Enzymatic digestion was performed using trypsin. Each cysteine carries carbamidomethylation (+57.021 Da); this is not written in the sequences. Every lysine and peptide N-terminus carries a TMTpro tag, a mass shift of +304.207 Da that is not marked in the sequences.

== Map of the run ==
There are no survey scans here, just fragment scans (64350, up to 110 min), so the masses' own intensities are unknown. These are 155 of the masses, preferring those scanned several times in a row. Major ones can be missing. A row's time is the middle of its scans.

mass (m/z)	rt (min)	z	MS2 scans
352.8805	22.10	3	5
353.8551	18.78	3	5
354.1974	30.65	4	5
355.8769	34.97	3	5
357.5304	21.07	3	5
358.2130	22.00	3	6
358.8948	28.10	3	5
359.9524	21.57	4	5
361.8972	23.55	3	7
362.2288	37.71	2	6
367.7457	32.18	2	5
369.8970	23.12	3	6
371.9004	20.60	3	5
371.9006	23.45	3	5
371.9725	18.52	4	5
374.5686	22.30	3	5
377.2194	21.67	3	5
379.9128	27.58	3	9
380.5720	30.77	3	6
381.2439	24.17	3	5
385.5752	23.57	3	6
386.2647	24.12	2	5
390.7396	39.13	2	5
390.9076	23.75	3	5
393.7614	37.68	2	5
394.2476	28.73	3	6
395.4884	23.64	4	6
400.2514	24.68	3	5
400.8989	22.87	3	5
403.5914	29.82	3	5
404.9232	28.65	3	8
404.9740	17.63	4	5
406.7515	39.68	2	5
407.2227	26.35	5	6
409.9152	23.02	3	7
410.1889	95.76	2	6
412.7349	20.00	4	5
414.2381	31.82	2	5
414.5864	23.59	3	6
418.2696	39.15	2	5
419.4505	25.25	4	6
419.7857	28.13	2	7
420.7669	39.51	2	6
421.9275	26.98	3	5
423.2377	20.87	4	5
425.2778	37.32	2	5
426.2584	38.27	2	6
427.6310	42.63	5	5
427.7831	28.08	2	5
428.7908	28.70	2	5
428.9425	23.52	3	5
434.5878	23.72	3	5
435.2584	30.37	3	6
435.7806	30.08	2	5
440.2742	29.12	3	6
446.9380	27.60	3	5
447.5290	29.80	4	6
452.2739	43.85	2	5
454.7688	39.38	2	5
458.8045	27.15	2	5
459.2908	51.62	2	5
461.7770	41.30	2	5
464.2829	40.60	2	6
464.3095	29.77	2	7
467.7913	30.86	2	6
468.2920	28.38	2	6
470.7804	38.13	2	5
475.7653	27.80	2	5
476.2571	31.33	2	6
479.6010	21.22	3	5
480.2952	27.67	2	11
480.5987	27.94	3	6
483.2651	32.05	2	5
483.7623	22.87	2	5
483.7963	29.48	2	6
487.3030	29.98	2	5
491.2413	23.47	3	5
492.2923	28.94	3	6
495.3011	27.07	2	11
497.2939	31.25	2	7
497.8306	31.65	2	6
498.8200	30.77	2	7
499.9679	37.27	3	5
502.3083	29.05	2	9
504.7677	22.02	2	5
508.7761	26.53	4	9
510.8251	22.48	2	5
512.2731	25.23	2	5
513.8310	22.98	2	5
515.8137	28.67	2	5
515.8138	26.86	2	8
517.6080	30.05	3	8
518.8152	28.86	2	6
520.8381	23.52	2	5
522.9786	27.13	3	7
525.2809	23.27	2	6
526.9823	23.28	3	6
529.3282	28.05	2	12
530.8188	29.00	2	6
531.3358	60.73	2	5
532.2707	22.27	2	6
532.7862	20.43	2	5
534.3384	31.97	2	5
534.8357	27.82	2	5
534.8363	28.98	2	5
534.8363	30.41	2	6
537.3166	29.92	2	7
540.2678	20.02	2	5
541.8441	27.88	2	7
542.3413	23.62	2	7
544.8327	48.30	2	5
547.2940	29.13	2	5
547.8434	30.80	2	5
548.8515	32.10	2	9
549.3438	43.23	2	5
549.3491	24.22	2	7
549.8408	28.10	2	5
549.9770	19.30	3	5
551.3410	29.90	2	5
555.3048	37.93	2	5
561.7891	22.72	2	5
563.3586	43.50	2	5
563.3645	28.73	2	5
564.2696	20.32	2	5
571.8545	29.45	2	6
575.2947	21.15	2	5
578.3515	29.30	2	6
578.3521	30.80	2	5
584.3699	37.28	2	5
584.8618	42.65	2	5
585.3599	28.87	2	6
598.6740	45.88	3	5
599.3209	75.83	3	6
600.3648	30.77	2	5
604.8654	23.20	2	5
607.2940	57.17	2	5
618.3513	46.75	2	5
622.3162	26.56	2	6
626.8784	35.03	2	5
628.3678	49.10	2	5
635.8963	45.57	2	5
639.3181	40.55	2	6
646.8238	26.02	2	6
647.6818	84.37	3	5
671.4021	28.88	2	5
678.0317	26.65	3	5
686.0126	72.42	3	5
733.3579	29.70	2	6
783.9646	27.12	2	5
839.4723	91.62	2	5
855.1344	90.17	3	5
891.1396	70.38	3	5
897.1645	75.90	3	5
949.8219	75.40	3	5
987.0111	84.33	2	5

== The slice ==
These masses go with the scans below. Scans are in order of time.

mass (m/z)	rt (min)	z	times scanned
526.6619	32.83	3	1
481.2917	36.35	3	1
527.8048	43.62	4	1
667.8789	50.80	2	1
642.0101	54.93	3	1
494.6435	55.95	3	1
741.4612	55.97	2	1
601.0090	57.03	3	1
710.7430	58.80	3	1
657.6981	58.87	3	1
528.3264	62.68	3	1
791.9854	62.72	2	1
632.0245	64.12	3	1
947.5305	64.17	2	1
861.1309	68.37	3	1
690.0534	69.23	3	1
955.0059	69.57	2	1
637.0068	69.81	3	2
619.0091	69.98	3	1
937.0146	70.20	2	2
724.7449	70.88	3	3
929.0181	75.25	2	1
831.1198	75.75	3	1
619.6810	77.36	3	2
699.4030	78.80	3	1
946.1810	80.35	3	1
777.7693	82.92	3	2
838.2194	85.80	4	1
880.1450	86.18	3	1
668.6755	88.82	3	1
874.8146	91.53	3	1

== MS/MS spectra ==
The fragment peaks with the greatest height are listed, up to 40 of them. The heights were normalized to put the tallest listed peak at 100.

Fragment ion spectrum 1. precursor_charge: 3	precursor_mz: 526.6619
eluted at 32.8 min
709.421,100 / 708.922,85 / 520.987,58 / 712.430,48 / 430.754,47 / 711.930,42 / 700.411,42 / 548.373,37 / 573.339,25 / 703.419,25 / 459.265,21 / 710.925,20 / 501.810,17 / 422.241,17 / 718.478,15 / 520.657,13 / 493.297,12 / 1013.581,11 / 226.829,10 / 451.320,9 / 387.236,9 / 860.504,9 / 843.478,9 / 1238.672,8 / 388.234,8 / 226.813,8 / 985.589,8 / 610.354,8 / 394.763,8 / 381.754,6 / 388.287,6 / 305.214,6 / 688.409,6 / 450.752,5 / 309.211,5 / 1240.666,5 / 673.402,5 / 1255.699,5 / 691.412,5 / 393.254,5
Fragment annotation: 451.320: y1 +K | 548.373: y2 +P | 718.478: y4 +GI | 309.211: b2 2+ +RR | 860.504: b4 +QD | 430.754: b4 2+ | 459.265: b5 2+ +G | 843.478: b4-NH3 | 422.241: b4-NH3 2+ | 450.752: b5-NH3 2+ | 1013.581: b6-NH3 | 520.657: p-H2O 3+ | 520.987: p-NH3 3+ | 305.214: intact tag
Matches:
1. RRQDGIPK (85%)

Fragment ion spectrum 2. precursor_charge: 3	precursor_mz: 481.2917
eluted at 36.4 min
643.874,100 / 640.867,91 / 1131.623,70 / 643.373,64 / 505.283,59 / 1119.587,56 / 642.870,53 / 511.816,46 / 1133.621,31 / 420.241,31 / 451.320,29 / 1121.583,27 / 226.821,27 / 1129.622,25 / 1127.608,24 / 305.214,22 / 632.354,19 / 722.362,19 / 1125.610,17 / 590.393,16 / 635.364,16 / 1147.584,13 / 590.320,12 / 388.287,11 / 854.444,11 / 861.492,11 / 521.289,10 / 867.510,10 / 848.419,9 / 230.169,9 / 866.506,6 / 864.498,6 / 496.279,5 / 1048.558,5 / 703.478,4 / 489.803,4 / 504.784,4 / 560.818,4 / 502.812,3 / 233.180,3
Fragment annotation: 451.320: y1 +K | 511.816: y6 2+ | 420.241: b1 +D | 521.289: b2 +T | 722.362: b4 +SN | 496.279: b6 2+ +LR | 590.393: y2-NH3 | 703.478: y3-NH3 | 502.812: y6-H2O 2+ | 305.214: intact tag
Matches:
1. DTSNLRK (95%)

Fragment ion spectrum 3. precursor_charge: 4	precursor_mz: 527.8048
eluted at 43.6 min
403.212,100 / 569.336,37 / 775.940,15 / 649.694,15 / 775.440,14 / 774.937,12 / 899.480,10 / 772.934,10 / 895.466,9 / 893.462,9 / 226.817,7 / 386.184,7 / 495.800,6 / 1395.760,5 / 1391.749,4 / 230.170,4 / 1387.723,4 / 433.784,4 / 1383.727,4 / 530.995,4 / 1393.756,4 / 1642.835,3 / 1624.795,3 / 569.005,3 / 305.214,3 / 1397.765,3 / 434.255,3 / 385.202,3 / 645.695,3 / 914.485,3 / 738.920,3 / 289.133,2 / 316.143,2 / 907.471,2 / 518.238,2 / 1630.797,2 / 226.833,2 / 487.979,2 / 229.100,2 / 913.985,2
Fragment annotation: 403.212: y3 +PMR | 518.238: y4 +D | 434.255: b1 +E | 433.784: b2 2+ +K | 487.979: b4 3+ +YK | 530.995: b5 3+ +E | 569.336: b6 3+ +D | 289.133: y2-NH3 | 385.202: y3-H2O | 386.184: y3-NH3 | 229.100: int PM | 305.214: intact tag
Matches:
1. EKYKEDPMR (85%)

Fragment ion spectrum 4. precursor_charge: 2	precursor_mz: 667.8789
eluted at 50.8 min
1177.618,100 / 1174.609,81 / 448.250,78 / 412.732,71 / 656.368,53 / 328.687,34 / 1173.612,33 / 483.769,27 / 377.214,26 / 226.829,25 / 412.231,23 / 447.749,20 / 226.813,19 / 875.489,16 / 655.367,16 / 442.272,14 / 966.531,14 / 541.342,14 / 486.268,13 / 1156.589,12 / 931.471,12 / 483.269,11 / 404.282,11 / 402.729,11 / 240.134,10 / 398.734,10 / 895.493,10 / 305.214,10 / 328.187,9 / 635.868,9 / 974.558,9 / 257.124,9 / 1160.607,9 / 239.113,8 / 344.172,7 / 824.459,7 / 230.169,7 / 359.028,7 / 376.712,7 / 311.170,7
Fragment annotation: 931.471: y8 | 404.282: b1 +V | 875.489: b6 | 974.558: b7 +V | 344.172: y2-NH3 | 305.214: intact tag
Matches:
1. VTQNGAVWR (90%)

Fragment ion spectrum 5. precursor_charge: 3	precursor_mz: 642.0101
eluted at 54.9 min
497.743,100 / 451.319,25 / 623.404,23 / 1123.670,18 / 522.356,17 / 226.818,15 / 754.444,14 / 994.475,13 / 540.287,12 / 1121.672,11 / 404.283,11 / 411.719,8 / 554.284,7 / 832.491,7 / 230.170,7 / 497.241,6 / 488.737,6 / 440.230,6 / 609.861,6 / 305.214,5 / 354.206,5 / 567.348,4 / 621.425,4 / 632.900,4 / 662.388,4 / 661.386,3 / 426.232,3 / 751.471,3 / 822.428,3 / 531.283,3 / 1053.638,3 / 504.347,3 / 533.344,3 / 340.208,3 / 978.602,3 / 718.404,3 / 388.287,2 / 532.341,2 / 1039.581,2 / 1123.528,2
Fragment annotation: 451.319: y1 +K | 522.356: y2 +A | 623.404: y3 +T | 754.444: y4 +M | 1039.581: y7 +GDI | 404.283: b1 +V | 567.348: b2 +Y | 504.347: y2-H2O | 305.214: intact tag
Matches:
1. VYM[Oxidation]GNGDIMTAK (99%)

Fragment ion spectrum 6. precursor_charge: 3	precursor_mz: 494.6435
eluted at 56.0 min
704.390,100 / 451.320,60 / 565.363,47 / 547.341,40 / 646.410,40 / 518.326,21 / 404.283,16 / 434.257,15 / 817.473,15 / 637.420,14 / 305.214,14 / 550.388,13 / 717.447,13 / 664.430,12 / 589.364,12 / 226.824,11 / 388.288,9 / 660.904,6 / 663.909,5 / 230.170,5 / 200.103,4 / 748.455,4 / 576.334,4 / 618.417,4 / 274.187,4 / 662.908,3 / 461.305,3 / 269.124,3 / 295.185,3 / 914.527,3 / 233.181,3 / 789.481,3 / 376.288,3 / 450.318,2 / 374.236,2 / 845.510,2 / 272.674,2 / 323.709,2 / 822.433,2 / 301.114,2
Fragment annotation: 451.320: y1 +K | 550.388: y2 +V | 637.420: y3 +S | 434.257: b1 +E | 547.341: b2 +L | 646.410: b3 +V | 717.447: b4 +A | 845.510: b5 +Q | 748.455: y4-NH3 | 374.236: y4-H2O 2+ | 914.527: b6-H2O | 618.417: a3 | 200.103: int AQ | 305.214: intact tag
Matches:
1. ELVAQSVK (99%)
Likely also present: VNADIVNK (3+, m/z 494.30): 518.326: b2 | 565.363: y2 | 589.364: b3 | 664.430: y3 | 704.390: b4 | 817.473: b5

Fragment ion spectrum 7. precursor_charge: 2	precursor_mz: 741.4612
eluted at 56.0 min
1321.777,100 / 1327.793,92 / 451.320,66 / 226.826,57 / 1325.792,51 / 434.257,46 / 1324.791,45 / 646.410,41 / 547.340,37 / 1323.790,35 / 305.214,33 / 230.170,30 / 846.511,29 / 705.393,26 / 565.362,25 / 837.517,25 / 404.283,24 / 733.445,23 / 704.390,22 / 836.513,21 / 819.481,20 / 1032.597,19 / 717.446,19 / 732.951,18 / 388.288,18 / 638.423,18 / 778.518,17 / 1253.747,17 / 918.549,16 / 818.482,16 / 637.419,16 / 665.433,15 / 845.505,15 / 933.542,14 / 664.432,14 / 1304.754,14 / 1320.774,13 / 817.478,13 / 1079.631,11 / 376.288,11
The same neutral mass as scan 6, in a different charge state and at about the same time. The peaks in common include that scan's b1, b2, b3, b4, b5, y1 and y3.
Fragment annotation: 451.320: y1 +K | 637.419: y3 +SV | 836.513: y5 +AQ | 434.257: b1 +E | 547.340: b2 +L | 646.410: b3 +V | 717.446: b4 +A | 845.505: b5 +Q | 918.549: y6-NH3 | 732.951: p-NH3 2+ | 305.214: intact tag
Matches:
1. ELVAQSVK (99%)

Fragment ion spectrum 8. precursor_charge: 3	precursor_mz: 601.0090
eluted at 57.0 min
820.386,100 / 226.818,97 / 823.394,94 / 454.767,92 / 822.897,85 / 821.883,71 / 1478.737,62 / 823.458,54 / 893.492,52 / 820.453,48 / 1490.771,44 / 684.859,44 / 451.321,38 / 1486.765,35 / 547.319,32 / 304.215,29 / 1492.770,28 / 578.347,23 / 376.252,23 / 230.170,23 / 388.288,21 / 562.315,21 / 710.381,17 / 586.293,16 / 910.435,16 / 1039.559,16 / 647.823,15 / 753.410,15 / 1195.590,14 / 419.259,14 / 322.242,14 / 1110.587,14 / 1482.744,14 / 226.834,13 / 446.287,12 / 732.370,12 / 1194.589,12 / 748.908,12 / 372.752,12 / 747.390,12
Fragment annotation: 451.321: y1 +K | 304.215: y2 2+ +R | 454.767: y4 2+ +WD | 1110.587: y6 +SD | 376.252: b1 +A | 578.347: b3 +TT | 893.492: b6 +ISD | 1194.589: b8 +WD | 1195.590: b8 13C
Matches:
1. ATTISDWDRK (99%)

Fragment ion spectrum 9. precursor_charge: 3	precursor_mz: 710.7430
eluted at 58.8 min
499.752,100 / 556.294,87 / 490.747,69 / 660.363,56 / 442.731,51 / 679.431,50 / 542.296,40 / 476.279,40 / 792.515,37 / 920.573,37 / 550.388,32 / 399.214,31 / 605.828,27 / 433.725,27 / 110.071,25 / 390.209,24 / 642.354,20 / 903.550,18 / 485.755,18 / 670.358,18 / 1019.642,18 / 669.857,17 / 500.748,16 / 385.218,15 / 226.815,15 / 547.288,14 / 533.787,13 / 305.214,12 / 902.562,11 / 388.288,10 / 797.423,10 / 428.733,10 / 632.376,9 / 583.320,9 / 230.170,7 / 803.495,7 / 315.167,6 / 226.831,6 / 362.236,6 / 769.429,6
Fragment annotation: 550.388: y2 +KV | 679.431: y3 +E | 792.515: y4 +I | 920.573: y5 +Q | 1019.642: y6 +V | 362.236: b1 +G | 476.279: b2 +N | 660.363: b4 +PS | 797.423: b5 +H | 399.214: b5 2+ | 442.731: b6 2+ +S | 499.752: b7 2+ +N | 556.294: b8 2+ +L | 605.828: b9 2+ +V | 669.857: b10 2+ +Q | 902.562: y5-H2O | 903.550: y5-NH3 | 642.354: b4-H2O | 390.209: b5-H2O 2+ | 433.725: b6-H2O 2+ | 490.747: b7-H2O 2+ | 547.288: b8-H2O 2+ | 769.429: a5 | 315.167: int SNL | 803.495: int QIEK | 110.071: imm. H | 305.214: intact tag | 670.358: b10 2+ 13C
Matches:
1. GNPSHSNLVQIEKV (99%)

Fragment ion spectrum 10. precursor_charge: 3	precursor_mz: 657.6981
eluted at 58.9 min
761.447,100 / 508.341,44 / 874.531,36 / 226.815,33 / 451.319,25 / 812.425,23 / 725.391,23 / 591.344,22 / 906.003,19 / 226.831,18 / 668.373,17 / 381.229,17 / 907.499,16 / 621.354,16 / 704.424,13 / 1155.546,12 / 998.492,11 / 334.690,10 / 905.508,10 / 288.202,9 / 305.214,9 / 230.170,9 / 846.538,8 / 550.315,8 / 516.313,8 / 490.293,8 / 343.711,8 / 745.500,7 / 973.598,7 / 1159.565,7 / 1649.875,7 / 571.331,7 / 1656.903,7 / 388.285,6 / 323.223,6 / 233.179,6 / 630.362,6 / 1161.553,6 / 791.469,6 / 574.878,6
Fragment annotation: 451.319: y1 +K | 508.341: y2 +G | 668.373: y3 +C | 334.690: y3 2+ | 725.391: y4 +G | 812.425: y5 +S | 998.492: y7 +GE | 490.293: b2 +GQ | 591.344: b3 +T | 704.424: b4 +L | 761.447: b5 +G | 874.531: b6 +L | 973.598: b7 +V | 846.538: a6 | 305.214: intact tag
Matches:
1. GQTLGLVGESGCGK (65%)
2. GQTLGIVGESGCGK (35%)

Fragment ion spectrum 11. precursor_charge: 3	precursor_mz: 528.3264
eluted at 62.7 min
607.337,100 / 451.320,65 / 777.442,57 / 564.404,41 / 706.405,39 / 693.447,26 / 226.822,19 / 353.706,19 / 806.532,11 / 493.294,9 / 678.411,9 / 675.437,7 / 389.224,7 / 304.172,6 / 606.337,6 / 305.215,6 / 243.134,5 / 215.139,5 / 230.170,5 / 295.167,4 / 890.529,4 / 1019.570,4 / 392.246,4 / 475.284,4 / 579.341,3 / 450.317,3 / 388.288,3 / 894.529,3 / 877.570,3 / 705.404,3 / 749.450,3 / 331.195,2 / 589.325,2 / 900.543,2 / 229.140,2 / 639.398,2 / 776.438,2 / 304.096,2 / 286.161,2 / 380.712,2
Fragment annotation: 451.320: y1 +K | 564.404: y2 +I | 693.447: y3 +E | 806.532: y4 +I | 877.570: y5 +A | 392.246: b1 +S | 493.294: b2 +T | 607.337: b3 +N | 706.405: b4 +V | 777.442: b5 +A | 890.529: b6 +I | 1019.570: b7 +E | 675.437: y3-H2O | 475.284: b2-H2O | 589.325: b3-H2O | 579.341: a3 | 678.411: a4 | 749.450: a5 | 215.139: int IE-CO | 243.134: int IE | 305.215: intact tag
Matches:
1. STNVAIEIK (99%)

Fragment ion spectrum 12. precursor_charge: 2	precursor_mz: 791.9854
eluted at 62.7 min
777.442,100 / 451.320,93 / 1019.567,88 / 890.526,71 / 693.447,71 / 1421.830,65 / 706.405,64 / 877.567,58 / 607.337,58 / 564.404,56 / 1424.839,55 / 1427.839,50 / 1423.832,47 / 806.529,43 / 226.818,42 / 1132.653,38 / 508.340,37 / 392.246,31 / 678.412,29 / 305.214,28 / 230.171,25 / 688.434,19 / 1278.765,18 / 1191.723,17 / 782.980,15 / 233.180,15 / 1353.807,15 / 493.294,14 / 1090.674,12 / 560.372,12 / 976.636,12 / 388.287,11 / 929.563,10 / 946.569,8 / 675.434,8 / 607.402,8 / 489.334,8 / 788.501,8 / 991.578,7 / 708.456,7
The same neutral mass as scan 11, in a different charge state and at about the same time. Shared peaks include scan 11's b5, b6, b7, y1, y2, y3, y4 and y5.
Fragment annotation: 451.320: y1 +K | 564.404: y2 +I | 693.447: y3 +E | 806.529: y4 +I | 877.567: y5 +A | 976.636: y6 +V | 1090.674: y7 +N | 1191.723: y8 +T | 392.246: b1 +S | 493.294: b2 +T | 607.337: b3 +N | 706.405: b4 +V | 777.442: b5 +A | 890.526: b6 +I | 1019.567: b7 +E | 1132.653: b8 +I | 675.434: y3-H2O | 678.412: a4 | 991.578: a7 | 782.980: p-H2O 2+ | 305.214: intact tag
Matches:
1. STNVAIEIK (99%)

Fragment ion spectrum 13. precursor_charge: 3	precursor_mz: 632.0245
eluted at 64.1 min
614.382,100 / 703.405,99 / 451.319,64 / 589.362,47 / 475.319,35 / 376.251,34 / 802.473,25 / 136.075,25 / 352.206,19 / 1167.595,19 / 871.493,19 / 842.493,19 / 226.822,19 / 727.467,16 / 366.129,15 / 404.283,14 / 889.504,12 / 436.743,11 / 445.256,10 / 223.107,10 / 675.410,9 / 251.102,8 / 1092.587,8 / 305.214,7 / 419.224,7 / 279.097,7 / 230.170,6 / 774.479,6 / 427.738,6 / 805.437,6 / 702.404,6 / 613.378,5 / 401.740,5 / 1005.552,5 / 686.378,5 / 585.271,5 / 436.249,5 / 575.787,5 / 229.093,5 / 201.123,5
Fragment annotation: 451.319: y1 +K | 614.382: y2 +Y | 727.467: y3 +I | 842.493: y4 +D | 1005.552: y5 +Y | 1092.587: y6 +S | 376.251: b1 +A | 475.319: b2 +V | 589.362: b3 +N | 703.405: b4 +N | 802.473: b5 +V | 889.504: b6 +S | 1167.595: b8 +YD | 686.378: b4-NH3 | 871.493: b6-H2O | 675.410: a4 | 774.479: a5 | 223.107: int SY-CO | 229.093: int NN | 251.102: int SY | 279.097: int YD | 366.129: int SYD | 136.075: imm. Y | 305.214: intact tag
Matches:
1. AVNNVSYDIYK (99%)

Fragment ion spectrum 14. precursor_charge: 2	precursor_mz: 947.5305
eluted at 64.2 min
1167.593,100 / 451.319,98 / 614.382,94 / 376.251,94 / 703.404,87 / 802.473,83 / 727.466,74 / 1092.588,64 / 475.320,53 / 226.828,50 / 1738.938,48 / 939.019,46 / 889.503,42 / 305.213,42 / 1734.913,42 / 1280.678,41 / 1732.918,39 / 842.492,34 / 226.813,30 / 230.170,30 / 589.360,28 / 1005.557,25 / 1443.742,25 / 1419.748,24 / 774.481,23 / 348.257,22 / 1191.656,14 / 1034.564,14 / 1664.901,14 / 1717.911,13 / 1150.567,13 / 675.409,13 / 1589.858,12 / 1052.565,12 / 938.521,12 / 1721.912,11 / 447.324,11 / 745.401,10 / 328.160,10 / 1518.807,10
Same neutral mass as scan 13, at another charge and at about the same time. Recurring here: scan 13's b6, b8, y1, y2, y3, y4, y5 and y6.
Fragment annotation: 451.319: y1 +K | 614.382: y2 +Y | 727.466: y3 +I | 842.492: y4 +D | 1005.557: y5 +Y | 1092.588: y6 +S | 1191.656: y7 +V | 1419.748: y9 +NN | 1518.807: y10 +V | 376.251: b1 +A | 475.320: b2 +V | 589.360: b3 +N | 703.404: b4 +N | 802.473: b5 +V | 889.503: b6 +S | 1052.565: b7 +Y | 1167.593: b8 +D | 1280.678: b9 +I | 1443.742: b10 +Y | 1034.564: b7-H2O | 1150.567: b8-NH3 | 348.257: a1 | 447.324: a2 | 675.409: a4 | 774.481: a5 | 938.521: p-H2O 2+ | 939.019: p-NH3 2+ | 328.160: int VNN | 305.213: intact tag
Matches:
1. AVNNVSYDIYK (99%)

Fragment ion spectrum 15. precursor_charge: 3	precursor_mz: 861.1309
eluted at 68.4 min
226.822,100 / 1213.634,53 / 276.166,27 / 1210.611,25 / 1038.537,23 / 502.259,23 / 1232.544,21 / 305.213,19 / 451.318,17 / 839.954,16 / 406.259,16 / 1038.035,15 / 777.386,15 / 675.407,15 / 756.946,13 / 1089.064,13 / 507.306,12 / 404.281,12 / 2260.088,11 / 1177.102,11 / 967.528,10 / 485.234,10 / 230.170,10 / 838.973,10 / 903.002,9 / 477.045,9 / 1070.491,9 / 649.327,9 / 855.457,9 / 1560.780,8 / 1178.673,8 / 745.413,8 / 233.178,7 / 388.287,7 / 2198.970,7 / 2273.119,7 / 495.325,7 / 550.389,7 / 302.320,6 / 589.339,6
Fragment annotation: 276.166: y2 +TR | 502.259: y4 +PE | 649.327: y5 +F | 777.386: y6 +Q | 1232.544: y9 +YYE | 1038.035: y14 2+ | 406.259: b1 +T | 507.306: b2 +T | 756.946: b8 2+ | 903.002: b10 2+ +YE | 485.234: y4-NH3 | 855.457: p-NH3 3+ | 305.213: intact tag | 1038.537: y14 2+ 13C
Matches:
1. TTPALKEYYEQFPETR (99%)

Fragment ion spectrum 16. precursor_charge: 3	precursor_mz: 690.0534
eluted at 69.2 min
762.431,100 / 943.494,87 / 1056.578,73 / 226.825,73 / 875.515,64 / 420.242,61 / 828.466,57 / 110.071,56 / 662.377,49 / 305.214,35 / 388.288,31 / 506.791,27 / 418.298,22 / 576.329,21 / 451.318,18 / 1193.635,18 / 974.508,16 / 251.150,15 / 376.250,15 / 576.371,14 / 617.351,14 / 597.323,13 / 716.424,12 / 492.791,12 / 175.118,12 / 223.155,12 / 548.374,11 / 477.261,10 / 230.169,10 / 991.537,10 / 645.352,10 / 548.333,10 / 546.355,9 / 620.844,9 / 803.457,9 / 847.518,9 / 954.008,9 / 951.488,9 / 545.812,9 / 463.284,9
Fragment annotation: 175.118: y1 +R | 828.466: y7 | 943.494: y8 +D | 1056.578: y9 +I | 1193.635: y10 +H | 597.323: y10 2+ | 418.298: b1 +L | 546.355: b2 +Q | 762.431: b4 +TD | 875.515: b5 +L | 506.791: b6 2+ +H | 620.844: b8 2+ +ID | 645.352: y11-NH3 2+ | 847.518: a5 | 223.155: int LH-CO | 251.150: int LH | 110.071: imm. H | 305.214: intact tag
Matches:
1. LQTDLHIDGNLQQLR (99%)

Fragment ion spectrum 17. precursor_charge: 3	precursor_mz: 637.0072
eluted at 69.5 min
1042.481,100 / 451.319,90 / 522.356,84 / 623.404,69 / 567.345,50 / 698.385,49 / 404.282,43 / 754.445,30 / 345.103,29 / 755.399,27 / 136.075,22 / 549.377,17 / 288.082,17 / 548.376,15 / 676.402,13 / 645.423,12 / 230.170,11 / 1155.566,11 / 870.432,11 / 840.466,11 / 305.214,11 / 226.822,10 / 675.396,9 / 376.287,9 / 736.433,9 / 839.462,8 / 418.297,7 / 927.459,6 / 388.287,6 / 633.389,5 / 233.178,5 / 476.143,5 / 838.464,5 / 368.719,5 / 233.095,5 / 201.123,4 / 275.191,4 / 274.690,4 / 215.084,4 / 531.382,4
Relative to scan 5, this peptide measures about 15.01 Da lighter. Recurring here: scan 5's b1, b2, y1, y2, y3 and y4.
Fragment annotation: 451.319: y1 +K | 522.356: y2 +A | 623.404: y3 +T | 754.445: y4 +M | 404.282: b1 +V | 567.345: b2 +Y | 698.385: b3 +M | 870.432: b5 +GN[Deamidated] | 927.459: b6 +G | 1042.481: b7 +D | 1155.566: b8 +I | 736.433: y4-H2O | 368.719: y4-H2O 2+ | 376.287: a1 | 215.084: int MT-H2O | 233.095: int MT | 288.082: int N[Deamidated]GD | 345.103: int GN[Deamidated]GD | 136.075: imm. Y | 305.214: intact tag
Matches:
1. VYMGN[Deamidated]GDIMTAK (99%)

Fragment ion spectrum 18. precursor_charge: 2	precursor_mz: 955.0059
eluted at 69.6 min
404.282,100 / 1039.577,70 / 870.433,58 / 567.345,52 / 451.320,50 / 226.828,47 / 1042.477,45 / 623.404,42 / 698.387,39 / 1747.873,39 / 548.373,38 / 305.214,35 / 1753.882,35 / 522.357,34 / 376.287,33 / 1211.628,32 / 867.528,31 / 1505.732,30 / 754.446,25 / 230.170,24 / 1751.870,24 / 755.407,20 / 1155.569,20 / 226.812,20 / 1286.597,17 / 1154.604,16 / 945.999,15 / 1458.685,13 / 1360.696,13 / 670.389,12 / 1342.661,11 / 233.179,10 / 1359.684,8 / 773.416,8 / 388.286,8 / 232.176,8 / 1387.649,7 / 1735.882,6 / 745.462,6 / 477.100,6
The same neutral mass as scan 17, at another charge and at about the same time. Shared peaks include scan 17's b3, b5, b7, b8, y1, y2, y3 and y4.
Fragment annotation: 451.320: y1 +K | 522.357: y2 +A | 623.404: y3 +T | 754.446: y4 +M | 867.528: y5 +I | 1039.577: y7 +GD | 1154.604: y8 +N[Deamidated] | 1211.628: y9 +G | 1342.661: y10 +M | 1505.732: y11 +Y | 404.282: b1 +V | 567.345: b2 +Y | 698.387: b3 +M | 755.407: b4 +G | 870.433: b5 +N[Deamidated] | 1042.477: b7 +GD | 1155.569: b8 +I | 1286.597: b9 +M | 1387.649: b10 +T | 1458.685: b11 +A | 376.287: a1 | 670.389: a3 | 945.999: p-H2O 2+ | 305.214: intact tag
Matches:
1. VYMGN[Deamidated]GDIMTAK (99%)

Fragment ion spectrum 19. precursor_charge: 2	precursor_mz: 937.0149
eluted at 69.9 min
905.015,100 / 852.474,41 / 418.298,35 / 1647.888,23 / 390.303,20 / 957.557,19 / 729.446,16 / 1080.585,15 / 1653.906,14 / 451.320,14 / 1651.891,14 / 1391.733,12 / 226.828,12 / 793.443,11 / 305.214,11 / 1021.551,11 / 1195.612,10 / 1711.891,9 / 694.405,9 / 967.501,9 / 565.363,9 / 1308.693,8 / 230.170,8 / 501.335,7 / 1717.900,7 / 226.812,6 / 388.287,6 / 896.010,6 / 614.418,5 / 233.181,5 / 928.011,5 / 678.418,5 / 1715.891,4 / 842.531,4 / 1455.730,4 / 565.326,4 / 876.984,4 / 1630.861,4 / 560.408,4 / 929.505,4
Fragment annotation: 451.320: y1 +K | 565.363: y2 +N | 694.405: y3 +E | 852.474: y5 +GT | 967.501: y6 +D | 1080.585: y7 +L | 1195.612: y8 +D | 1455.730: y10 +M[Oxidation]I | 418.298: b1 +I | 678.418: b3 +M[Oxidation]I | 793.443: b4 +D | 1021.551: b6 +LD | 1391.733: y10-CH4SO | 501.335: b2-CH4SO | 614.418: b3-CH4SO | 729.446: b4-CH4SO | 842.531: b5-CH4SO | 957.557: b6-CH4SO | 390.303: a1 | 905.015: p-CH4SO 2+ | 928.011: p-H2O 2+ | 305.214: intact tag
Matches:
1. IM[Oxidation]IDLDGTENK (99%)

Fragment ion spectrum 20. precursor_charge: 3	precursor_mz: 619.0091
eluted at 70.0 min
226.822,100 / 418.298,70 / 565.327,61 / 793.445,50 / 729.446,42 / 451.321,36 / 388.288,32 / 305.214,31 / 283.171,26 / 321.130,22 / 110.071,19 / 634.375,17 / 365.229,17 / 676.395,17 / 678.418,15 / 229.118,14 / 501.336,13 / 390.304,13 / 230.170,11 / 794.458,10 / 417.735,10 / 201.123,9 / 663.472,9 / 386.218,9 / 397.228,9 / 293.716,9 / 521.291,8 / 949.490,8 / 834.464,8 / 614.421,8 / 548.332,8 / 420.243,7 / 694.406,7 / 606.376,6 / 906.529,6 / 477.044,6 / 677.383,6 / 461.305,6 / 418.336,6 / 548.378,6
Compared with scan 19, this peptide measures about 18.01 Da lighter. Recurring here: that scan's b1, b3, b4, y1 and y3. Moved by the same mass: scan 19's y5 to 834.464, y6 to 949.490.
Fragment annotation: 451.321: y1 +K | 694.406: y3 +EN | 834.464: y5 +GT[Dehydrated] | 417.735: y5 2+ | 949.490: y6 +D | 418.298: b1 +I | 678.418: b3 +M[Oxidation]I | 793.445: b4 +D | 906.529: b5 +L | 548.332: y2-NH3 | 676.395: y3-H2O | 677.383: y3-NH3 | 501.336: b2-CH4SO | 614.421: b3-CH4SO | 729.446: b4-CH4SO | 390.304: a1 | 201.123: int ID-CO | 229.118: int ID | 305.214: intact tag
Matches:
1. IM[Oxidation]IDLDGT[Dehydrated]ENK (75%)
2. IM[Oxidation]IDLD[Dehydrated]GTENK (10%)

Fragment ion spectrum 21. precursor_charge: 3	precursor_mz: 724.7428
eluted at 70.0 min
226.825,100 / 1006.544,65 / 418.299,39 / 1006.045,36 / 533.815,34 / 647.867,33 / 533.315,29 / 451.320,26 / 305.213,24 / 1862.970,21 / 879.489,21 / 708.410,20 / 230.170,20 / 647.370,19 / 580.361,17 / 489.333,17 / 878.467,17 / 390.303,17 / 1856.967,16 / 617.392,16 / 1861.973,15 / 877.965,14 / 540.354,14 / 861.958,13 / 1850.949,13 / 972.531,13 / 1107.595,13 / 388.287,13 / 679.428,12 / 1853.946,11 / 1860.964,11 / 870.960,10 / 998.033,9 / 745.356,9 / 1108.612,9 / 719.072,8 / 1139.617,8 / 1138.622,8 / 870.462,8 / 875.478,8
Fragment annotation: 451.320: y1 +K | 580.361: y2 +E | 679.428: y3 +V | 533.315: y6 2+ +TER | 647.370: y8 2+ +LD | 877.965: y12 2+ | 418.299: b1 +L | 489.333: b2 +A | 617.392: b3 +Q | 879.489: b5 +FD | 1107.595: b7 +LD | 390.303: a1 | 719.072: p-NH3 3+ | 305.213: intact tag | 533.815: y6 2+ 13C | 878.467: y12 2+ 13C
Matches:
1. LAQFDLDTERVEK (99%)

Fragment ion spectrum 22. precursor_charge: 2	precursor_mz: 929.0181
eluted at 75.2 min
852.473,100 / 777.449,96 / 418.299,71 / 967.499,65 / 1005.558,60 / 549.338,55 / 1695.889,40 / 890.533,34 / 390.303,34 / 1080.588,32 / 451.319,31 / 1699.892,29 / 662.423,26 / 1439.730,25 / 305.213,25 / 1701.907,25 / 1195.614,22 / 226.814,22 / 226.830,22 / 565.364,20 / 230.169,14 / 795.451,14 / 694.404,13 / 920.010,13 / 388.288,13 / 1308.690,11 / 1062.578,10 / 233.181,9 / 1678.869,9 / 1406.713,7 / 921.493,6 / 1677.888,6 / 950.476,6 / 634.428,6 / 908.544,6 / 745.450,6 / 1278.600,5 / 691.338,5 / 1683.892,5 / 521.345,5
Against scan 19, this peptide measures about 15.99 Da lighter. Shared peaks include that scan's b1, y1, y2, y3, y5, y6, y7 and y8. Moved by the same mass: that scan's b3 to 662.423, b4 to 777.449, b6 to 1005.558, y10 to 1439.730.
Fragment annotation: 451.319: y1 +K | 565.364: y2 +N | 694.404: y3 +E | 795.451: y4 +T | 852.473: y5 +G | 967.499: y6 +D | 1080.588: y7 +L | 1195.614: y8 +D | 1308.690: y9 +I | 1439.730: y10 +M | 418.299: b1 +I | 549.338: b2 +M | 662.423: b3 +I | 777.449: b4 +D | 890.533: b5 +L | 1005.558: b6 +D | 1062.578: b7 +G | 1406.713: b10 +TEN | 950.476: y6-NH3 | 390.303: a1 | 521.345: a2 | 634.428: a3 | 920.010: p-H2O 2+ | 305.213: intact tag
Matches:
1. IMIDLDGTENK (99%)

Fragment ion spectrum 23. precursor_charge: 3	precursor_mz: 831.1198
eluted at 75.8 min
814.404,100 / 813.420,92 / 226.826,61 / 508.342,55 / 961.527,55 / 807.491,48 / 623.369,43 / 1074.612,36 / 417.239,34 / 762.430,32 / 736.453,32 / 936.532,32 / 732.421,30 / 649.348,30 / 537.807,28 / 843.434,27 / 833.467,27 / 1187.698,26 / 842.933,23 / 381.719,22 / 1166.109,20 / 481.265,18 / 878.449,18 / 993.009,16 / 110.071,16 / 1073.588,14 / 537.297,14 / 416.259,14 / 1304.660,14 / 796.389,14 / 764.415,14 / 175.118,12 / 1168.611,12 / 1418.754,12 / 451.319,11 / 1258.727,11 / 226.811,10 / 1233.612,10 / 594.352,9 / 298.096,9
Fragment annotation: 451.319: y1 +K | 508.342: y2 +G | 623.369: y3 +D | 736.453: y4 +L | 807.491: y5 +A | 936.532: y6 +E | 1073.588: y7 +H | 537.297: y7 2+ | 1233.612: y8 +C | 1304.660: y9 +A | 649.348: b3 +SQE | 762.430: b4 +L | 833.467: b5 +A | 961.527: b6 +Q | 1074.612: b7 +I | 1187.698: b8 +I | 1258.727: b9 +A | 1418.754: b10 +C | 842.933: b12 2+ +HE | 878.449: b13 2+ +A | 298.096: int CH | 110.071: imm. H | 843.434: b12 2+ 13C
Matches:
1. SQELAQIIACHEALDGK (99%)

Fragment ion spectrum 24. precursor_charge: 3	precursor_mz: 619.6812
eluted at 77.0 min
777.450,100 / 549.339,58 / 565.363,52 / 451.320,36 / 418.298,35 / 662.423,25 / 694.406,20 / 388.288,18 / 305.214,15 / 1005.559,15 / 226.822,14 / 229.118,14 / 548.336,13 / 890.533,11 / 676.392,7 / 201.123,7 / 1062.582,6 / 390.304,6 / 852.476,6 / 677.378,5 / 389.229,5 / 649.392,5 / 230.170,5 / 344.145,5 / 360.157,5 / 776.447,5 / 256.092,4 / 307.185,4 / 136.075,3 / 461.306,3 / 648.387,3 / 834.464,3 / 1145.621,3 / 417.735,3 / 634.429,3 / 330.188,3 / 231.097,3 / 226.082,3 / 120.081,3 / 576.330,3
Same neutral mass as scan 22, in a different charge state, but 2 min later. The peaks in common include that scan's b4, b5, b6, b7, y1, y2, y3 and y5.
Fragment annotation: 451.320: y1 +K | 565.363: y2 +N | 694.406: y3 +E | 852.476: y5 +GT | 418.298: b1 +I | 549.339: b2 +M | 662.423: b3 +I | 777.450: b4 +D | 890.533: b5 +L | 1005.559: b6 +D | 1062.582: b7 +G | 548.336: y2-NH3 | 676.392: y3-H2O | 677.378: y3-NH3 | 389.229: y4-H2O 2+ | 834.464: y5-H2O | 417.735: y5-H2O 2+ | 1145.621: b8-H2O | 390.304: a1 | 634.429: a3 | 201.123: int ID-CO | 229.118: int ID | 231.097: int TE | 344.145: int DLD | 360.157: int MID | 305.214: intact tag
Matches:
1. IMIDLDGTENK (99%)

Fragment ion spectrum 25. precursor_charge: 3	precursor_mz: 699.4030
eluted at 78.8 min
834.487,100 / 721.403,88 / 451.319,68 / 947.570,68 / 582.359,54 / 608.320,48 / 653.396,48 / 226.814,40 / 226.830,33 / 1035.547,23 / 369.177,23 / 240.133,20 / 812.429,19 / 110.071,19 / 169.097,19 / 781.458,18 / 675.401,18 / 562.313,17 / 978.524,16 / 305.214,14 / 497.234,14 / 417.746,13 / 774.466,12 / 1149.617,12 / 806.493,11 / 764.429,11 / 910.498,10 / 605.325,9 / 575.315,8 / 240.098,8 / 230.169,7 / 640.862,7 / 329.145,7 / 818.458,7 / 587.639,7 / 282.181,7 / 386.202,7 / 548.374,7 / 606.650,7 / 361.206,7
Fragment annotation: 451.319: y1 +K | 582.359: y2 +M | 653.396: y3 +A | 781.458: y4 +Q | 910.498: y5 +E | 1149.617: y8 +PAA | 575.315: y8 2+ | 608.320: b3 +TSD | 721.403: b4 +L | 834.487: b5 +I | 947.570: b6 +L | 764.429: y4-NH3 | 1035.547: y7-NH3 | 806.493: a5 | 169.097: int PA | 240.133: int PAA | 282.181: int LPA | 329.145: int AEQ | 369.177: int PAAE | 497.234: int PAAEQ | 305.214: intact tag
Matches:
1. TSDLILPAAEQAMK (99%)

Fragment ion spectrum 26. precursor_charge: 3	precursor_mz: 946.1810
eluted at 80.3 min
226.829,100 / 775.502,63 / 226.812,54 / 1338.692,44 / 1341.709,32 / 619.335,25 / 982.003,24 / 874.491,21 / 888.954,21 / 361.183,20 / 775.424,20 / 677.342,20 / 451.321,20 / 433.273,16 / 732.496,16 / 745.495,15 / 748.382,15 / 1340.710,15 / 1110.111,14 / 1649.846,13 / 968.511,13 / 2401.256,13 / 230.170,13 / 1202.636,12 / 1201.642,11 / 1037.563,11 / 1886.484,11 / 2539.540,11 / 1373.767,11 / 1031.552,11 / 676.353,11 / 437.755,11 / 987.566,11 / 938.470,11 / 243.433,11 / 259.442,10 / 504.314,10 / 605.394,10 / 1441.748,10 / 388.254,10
Fragment annotation: 451.321: y1 +K | 775.502: y5 | 388.254: y5 2+ | 1649.846: y12 | 1031.552: y16 2+ | 1202.636: y20 2+ | 433.273: b1 +Q | 504.314: b2 +A | 619.335: b3 +D | 676.353: b4 +G | 775.424: b5 +V | 874.491: b6 +V | 987.566: b7 +I
Matches:
1. QADGVVIVTPEYNYSVPGGLK with a sodium ion in place of a proton (+21.982 Da) (unlocalised) (90%)

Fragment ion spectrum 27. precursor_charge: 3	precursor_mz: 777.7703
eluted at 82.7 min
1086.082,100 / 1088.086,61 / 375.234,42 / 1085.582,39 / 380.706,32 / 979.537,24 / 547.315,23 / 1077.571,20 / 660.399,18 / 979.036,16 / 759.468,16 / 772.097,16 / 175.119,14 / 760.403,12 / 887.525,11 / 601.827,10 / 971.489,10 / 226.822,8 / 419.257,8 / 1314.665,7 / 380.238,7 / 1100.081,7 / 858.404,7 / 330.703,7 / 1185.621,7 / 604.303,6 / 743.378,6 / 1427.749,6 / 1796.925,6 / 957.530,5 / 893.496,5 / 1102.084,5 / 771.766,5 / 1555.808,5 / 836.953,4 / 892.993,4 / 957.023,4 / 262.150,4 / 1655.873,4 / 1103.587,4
Fragment annotation: 175.119: y1 +R | 262.150: y2 +S | 375.234: y3 +I | 604.303: y5 +ND | 760.403: y6 +R | 380.706: y6 2+ | 601.827: y10 2+ | 892.993: y15 2+ | 957.023: y16 2+ +Q | 419.257: b1 +N | 547.315: b2 +Q | 660.399: b3 +I | 759.468: b4 +V | 887.525: b5 +Q | 979.036: b14 2+ | 743.378: y6-NH3 | 858.404: y7-NH3 | 971.489: y8-NH3 | 1185.621: y10-NH3 | 1314.665: y11-NH3 | 1427.749: y12-NH3 | 1555.808: y13-NH3 | 771.766: p-H2O 3+ | 772.097: p-NH3 3+ | 893.496: y15 2+ 13C | 957.530: y16 2+ 13C | 979.537: b14 2+ 13C
Matches:
1. NQIVQLETILDRNDISR (99%)

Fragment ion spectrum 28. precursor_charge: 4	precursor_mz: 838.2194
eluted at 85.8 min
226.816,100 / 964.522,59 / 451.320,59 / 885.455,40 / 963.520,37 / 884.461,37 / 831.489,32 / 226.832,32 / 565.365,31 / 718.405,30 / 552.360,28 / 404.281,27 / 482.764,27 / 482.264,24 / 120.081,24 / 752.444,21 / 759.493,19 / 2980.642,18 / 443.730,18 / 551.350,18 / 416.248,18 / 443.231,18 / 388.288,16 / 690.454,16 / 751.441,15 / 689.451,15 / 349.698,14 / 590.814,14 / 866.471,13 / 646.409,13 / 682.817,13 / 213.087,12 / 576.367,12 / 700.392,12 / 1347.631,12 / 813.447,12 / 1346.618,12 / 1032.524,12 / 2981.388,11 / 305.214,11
Fragment annotation: 451.320: y1 +K | 813.447: y4 +CTT | 718.405: b4 | 831.489: b5 +I | 866.471: y5-H2O | 576.367: a3 | 305.214: intact tag
Matches:
1. AEVNIYEGALDKGLEGVVACTTK (90%)

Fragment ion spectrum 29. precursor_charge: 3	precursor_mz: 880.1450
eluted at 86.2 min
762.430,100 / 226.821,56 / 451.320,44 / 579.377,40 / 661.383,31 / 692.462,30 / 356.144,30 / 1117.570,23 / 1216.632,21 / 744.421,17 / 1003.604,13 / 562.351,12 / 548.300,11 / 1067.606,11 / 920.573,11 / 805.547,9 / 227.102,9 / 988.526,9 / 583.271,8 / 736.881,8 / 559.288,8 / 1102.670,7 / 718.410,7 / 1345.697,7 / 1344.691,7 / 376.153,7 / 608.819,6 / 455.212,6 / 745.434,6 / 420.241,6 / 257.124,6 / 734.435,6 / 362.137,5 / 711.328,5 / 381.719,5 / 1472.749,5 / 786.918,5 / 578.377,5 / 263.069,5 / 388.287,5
Fragment annotation: 451.320: y1 +K | 579.377: y2 +Q | 692.462: y3 +L | 805.547: y4 +L | 920.573: y5 +D | 1067.606: y6 +M[Oxidation] | 420.241: b1 +D | 548.300: b3 +GA | 661.383: b4 +L | 762.430: b5 +T | 988.526: b7 +PE | 1117.570: b8 +E | 1216.632: b9 +V | 1344.691: b10 +Q | 1472.749: b11 +Q | 562.351: y2-NH3 | 1003.604: y6-CH4SO | 744.421: b5-H2O | 734.435: a5 | 227.102: int PE | 257.124: int QQ | 263.069: int M[Oxidation]D | 356.144: int PEE | 362.137: int VM[Oxidation]D | 376.153: int M[Oxidation]DL | 455.212: int PEEV | 583.271: int PEEVQ | 711.328: int PEEVQQ | 1345.697: b10 13C
Matches:
1. DGALTPEEVQQVM[Oxidation]DLLQK (99%)

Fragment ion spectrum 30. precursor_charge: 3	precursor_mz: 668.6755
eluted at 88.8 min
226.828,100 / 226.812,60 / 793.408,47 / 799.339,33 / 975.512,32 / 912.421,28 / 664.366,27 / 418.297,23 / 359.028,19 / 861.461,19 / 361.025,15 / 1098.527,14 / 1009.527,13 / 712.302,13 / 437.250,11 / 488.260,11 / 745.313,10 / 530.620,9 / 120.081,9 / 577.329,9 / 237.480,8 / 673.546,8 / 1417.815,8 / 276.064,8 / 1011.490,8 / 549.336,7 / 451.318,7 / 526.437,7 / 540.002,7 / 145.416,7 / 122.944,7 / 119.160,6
Fragment annotation: 437.250: y3 +VYR | 712.302: y5 +CD | 799.339: y6 +S | 912.421: y7 +I | 1011.490: y8 +V | 1098.527: y9 +S | 418.297: b1 +I | 549.336: b2 +M | 664.366: b3 +D | 793.408: b4 +E | 975.512: b6-H2O | 276.064: int CD
Matches:
1. IMDELSVISCDVYR (99%)

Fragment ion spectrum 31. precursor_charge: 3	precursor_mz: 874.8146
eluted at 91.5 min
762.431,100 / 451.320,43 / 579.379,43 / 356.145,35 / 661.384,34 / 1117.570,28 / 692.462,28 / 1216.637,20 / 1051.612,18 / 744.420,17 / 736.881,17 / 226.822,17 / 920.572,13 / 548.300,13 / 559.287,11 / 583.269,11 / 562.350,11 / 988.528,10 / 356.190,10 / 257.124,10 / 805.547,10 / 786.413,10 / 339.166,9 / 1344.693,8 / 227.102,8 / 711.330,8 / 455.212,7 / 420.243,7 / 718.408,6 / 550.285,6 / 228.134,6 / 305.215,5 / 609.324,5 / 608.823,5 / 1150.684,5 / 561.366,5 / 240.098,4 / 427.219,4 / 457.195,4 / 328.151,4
Relative to scan 29, this peptide measures about 15.99 Da lighter. Recurring here: that scan's b8, b9, b10, y1, y2, y3, y4 and y5. Shifted by that mass: that scan's y6 to 1051.612.
Fragment annotation: 451.320: y1 +K | 579.379: y2 +Q | 692.462: y3 +L | 805.547: y4 +L | 920.572: y5 +D | 1051.612: y6 +M | 1150.684: y7 +V | 420.243: b1 +D | 548.300: b3 +GA | 661.384: b4 +L | 762.431: b5 +T | 988.528: b7 +PE | 1117.570: b8 +E | 1216.637: b9 +V | 1344.693: b10 +Q | 561.366: y2-H2O | 562.350: y2-NH3 | 744.420: b5-H2O | 227.102: int PE | 228.134: int VQ | 257.124: int QQ | 328.151: int TPE | 356.145: int PEE | 356.190: int VQQ | 455.212: int PEEV | 457.195: int TPEE | 583.269: int PEEVQ | 711.330: int PEEVQQ | 305.215: intact tag
Matches:
1. DGALTPEEVQQVMDLLQK (99%)

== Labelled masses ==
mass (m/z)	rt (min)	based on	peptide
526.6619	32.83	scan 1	RRQDGIPK
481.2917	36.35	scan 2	DTSNLRK
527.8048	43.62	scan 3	EKYKEDPMR
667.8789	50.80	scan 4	VTQNGAVWR
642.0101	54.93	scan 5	VYM[Oxidation]GNGDIMTAK
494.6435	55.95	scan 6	ELVAQSVK
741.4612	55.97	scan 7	ELVAQSVK
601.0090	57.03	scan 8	ATTISDWDRK
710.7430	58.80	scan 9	GNPSHSNLVQIEKV
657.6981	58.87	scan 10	GQTLGLVGESGCGK (I or L uncertain)
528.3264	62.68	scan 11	STNVAIEIK
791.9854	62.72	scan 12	STNVAIEIK
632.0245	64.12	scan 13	AVNNVSYDIYK
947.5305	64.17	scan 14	AVNNVSYDIYK
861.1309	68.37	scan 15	TTPALKEYYEQFPETR
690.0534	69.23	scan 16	LQTDLHIDGNLQQLR
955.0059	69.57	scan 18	VYMGN[Deamidated]GDIMTAK
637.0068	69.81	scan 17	VYMGN[Deamidated]GDIMTAK
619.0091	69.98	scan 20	IM[Oxidation]IDLDGT[Dehydrated]ENK (site uncertain)
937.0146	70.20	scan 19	IM[Oxidation]IDLDGTENK
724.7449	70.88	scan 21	LAQFDLDTERVEK
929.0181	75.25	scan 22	IMIDLDGTENK
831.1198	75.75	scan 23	SQELAQIIACHEALDGK
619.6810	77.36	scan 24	IMIDLDGTENK
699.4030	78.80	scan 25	TSDLILPAAEQAMK
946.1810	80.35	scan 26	QADGVVIVTPEYNYSVPGGLK and a sodium ion in place of a proton (+21.982 Da), position not fixed by the fragments
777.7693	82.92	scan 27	NQIVQLETILDRNDISR
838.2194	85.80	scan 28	AEVNIYEGALDKGLEGVVACTTK
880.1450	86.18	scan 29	DGALTPEEVQQVM[Oxidation]DLLQK
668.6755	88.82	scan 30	IMDELSVISCDVYR
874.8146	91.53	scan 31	DGALTPEEVQQVMDLLQK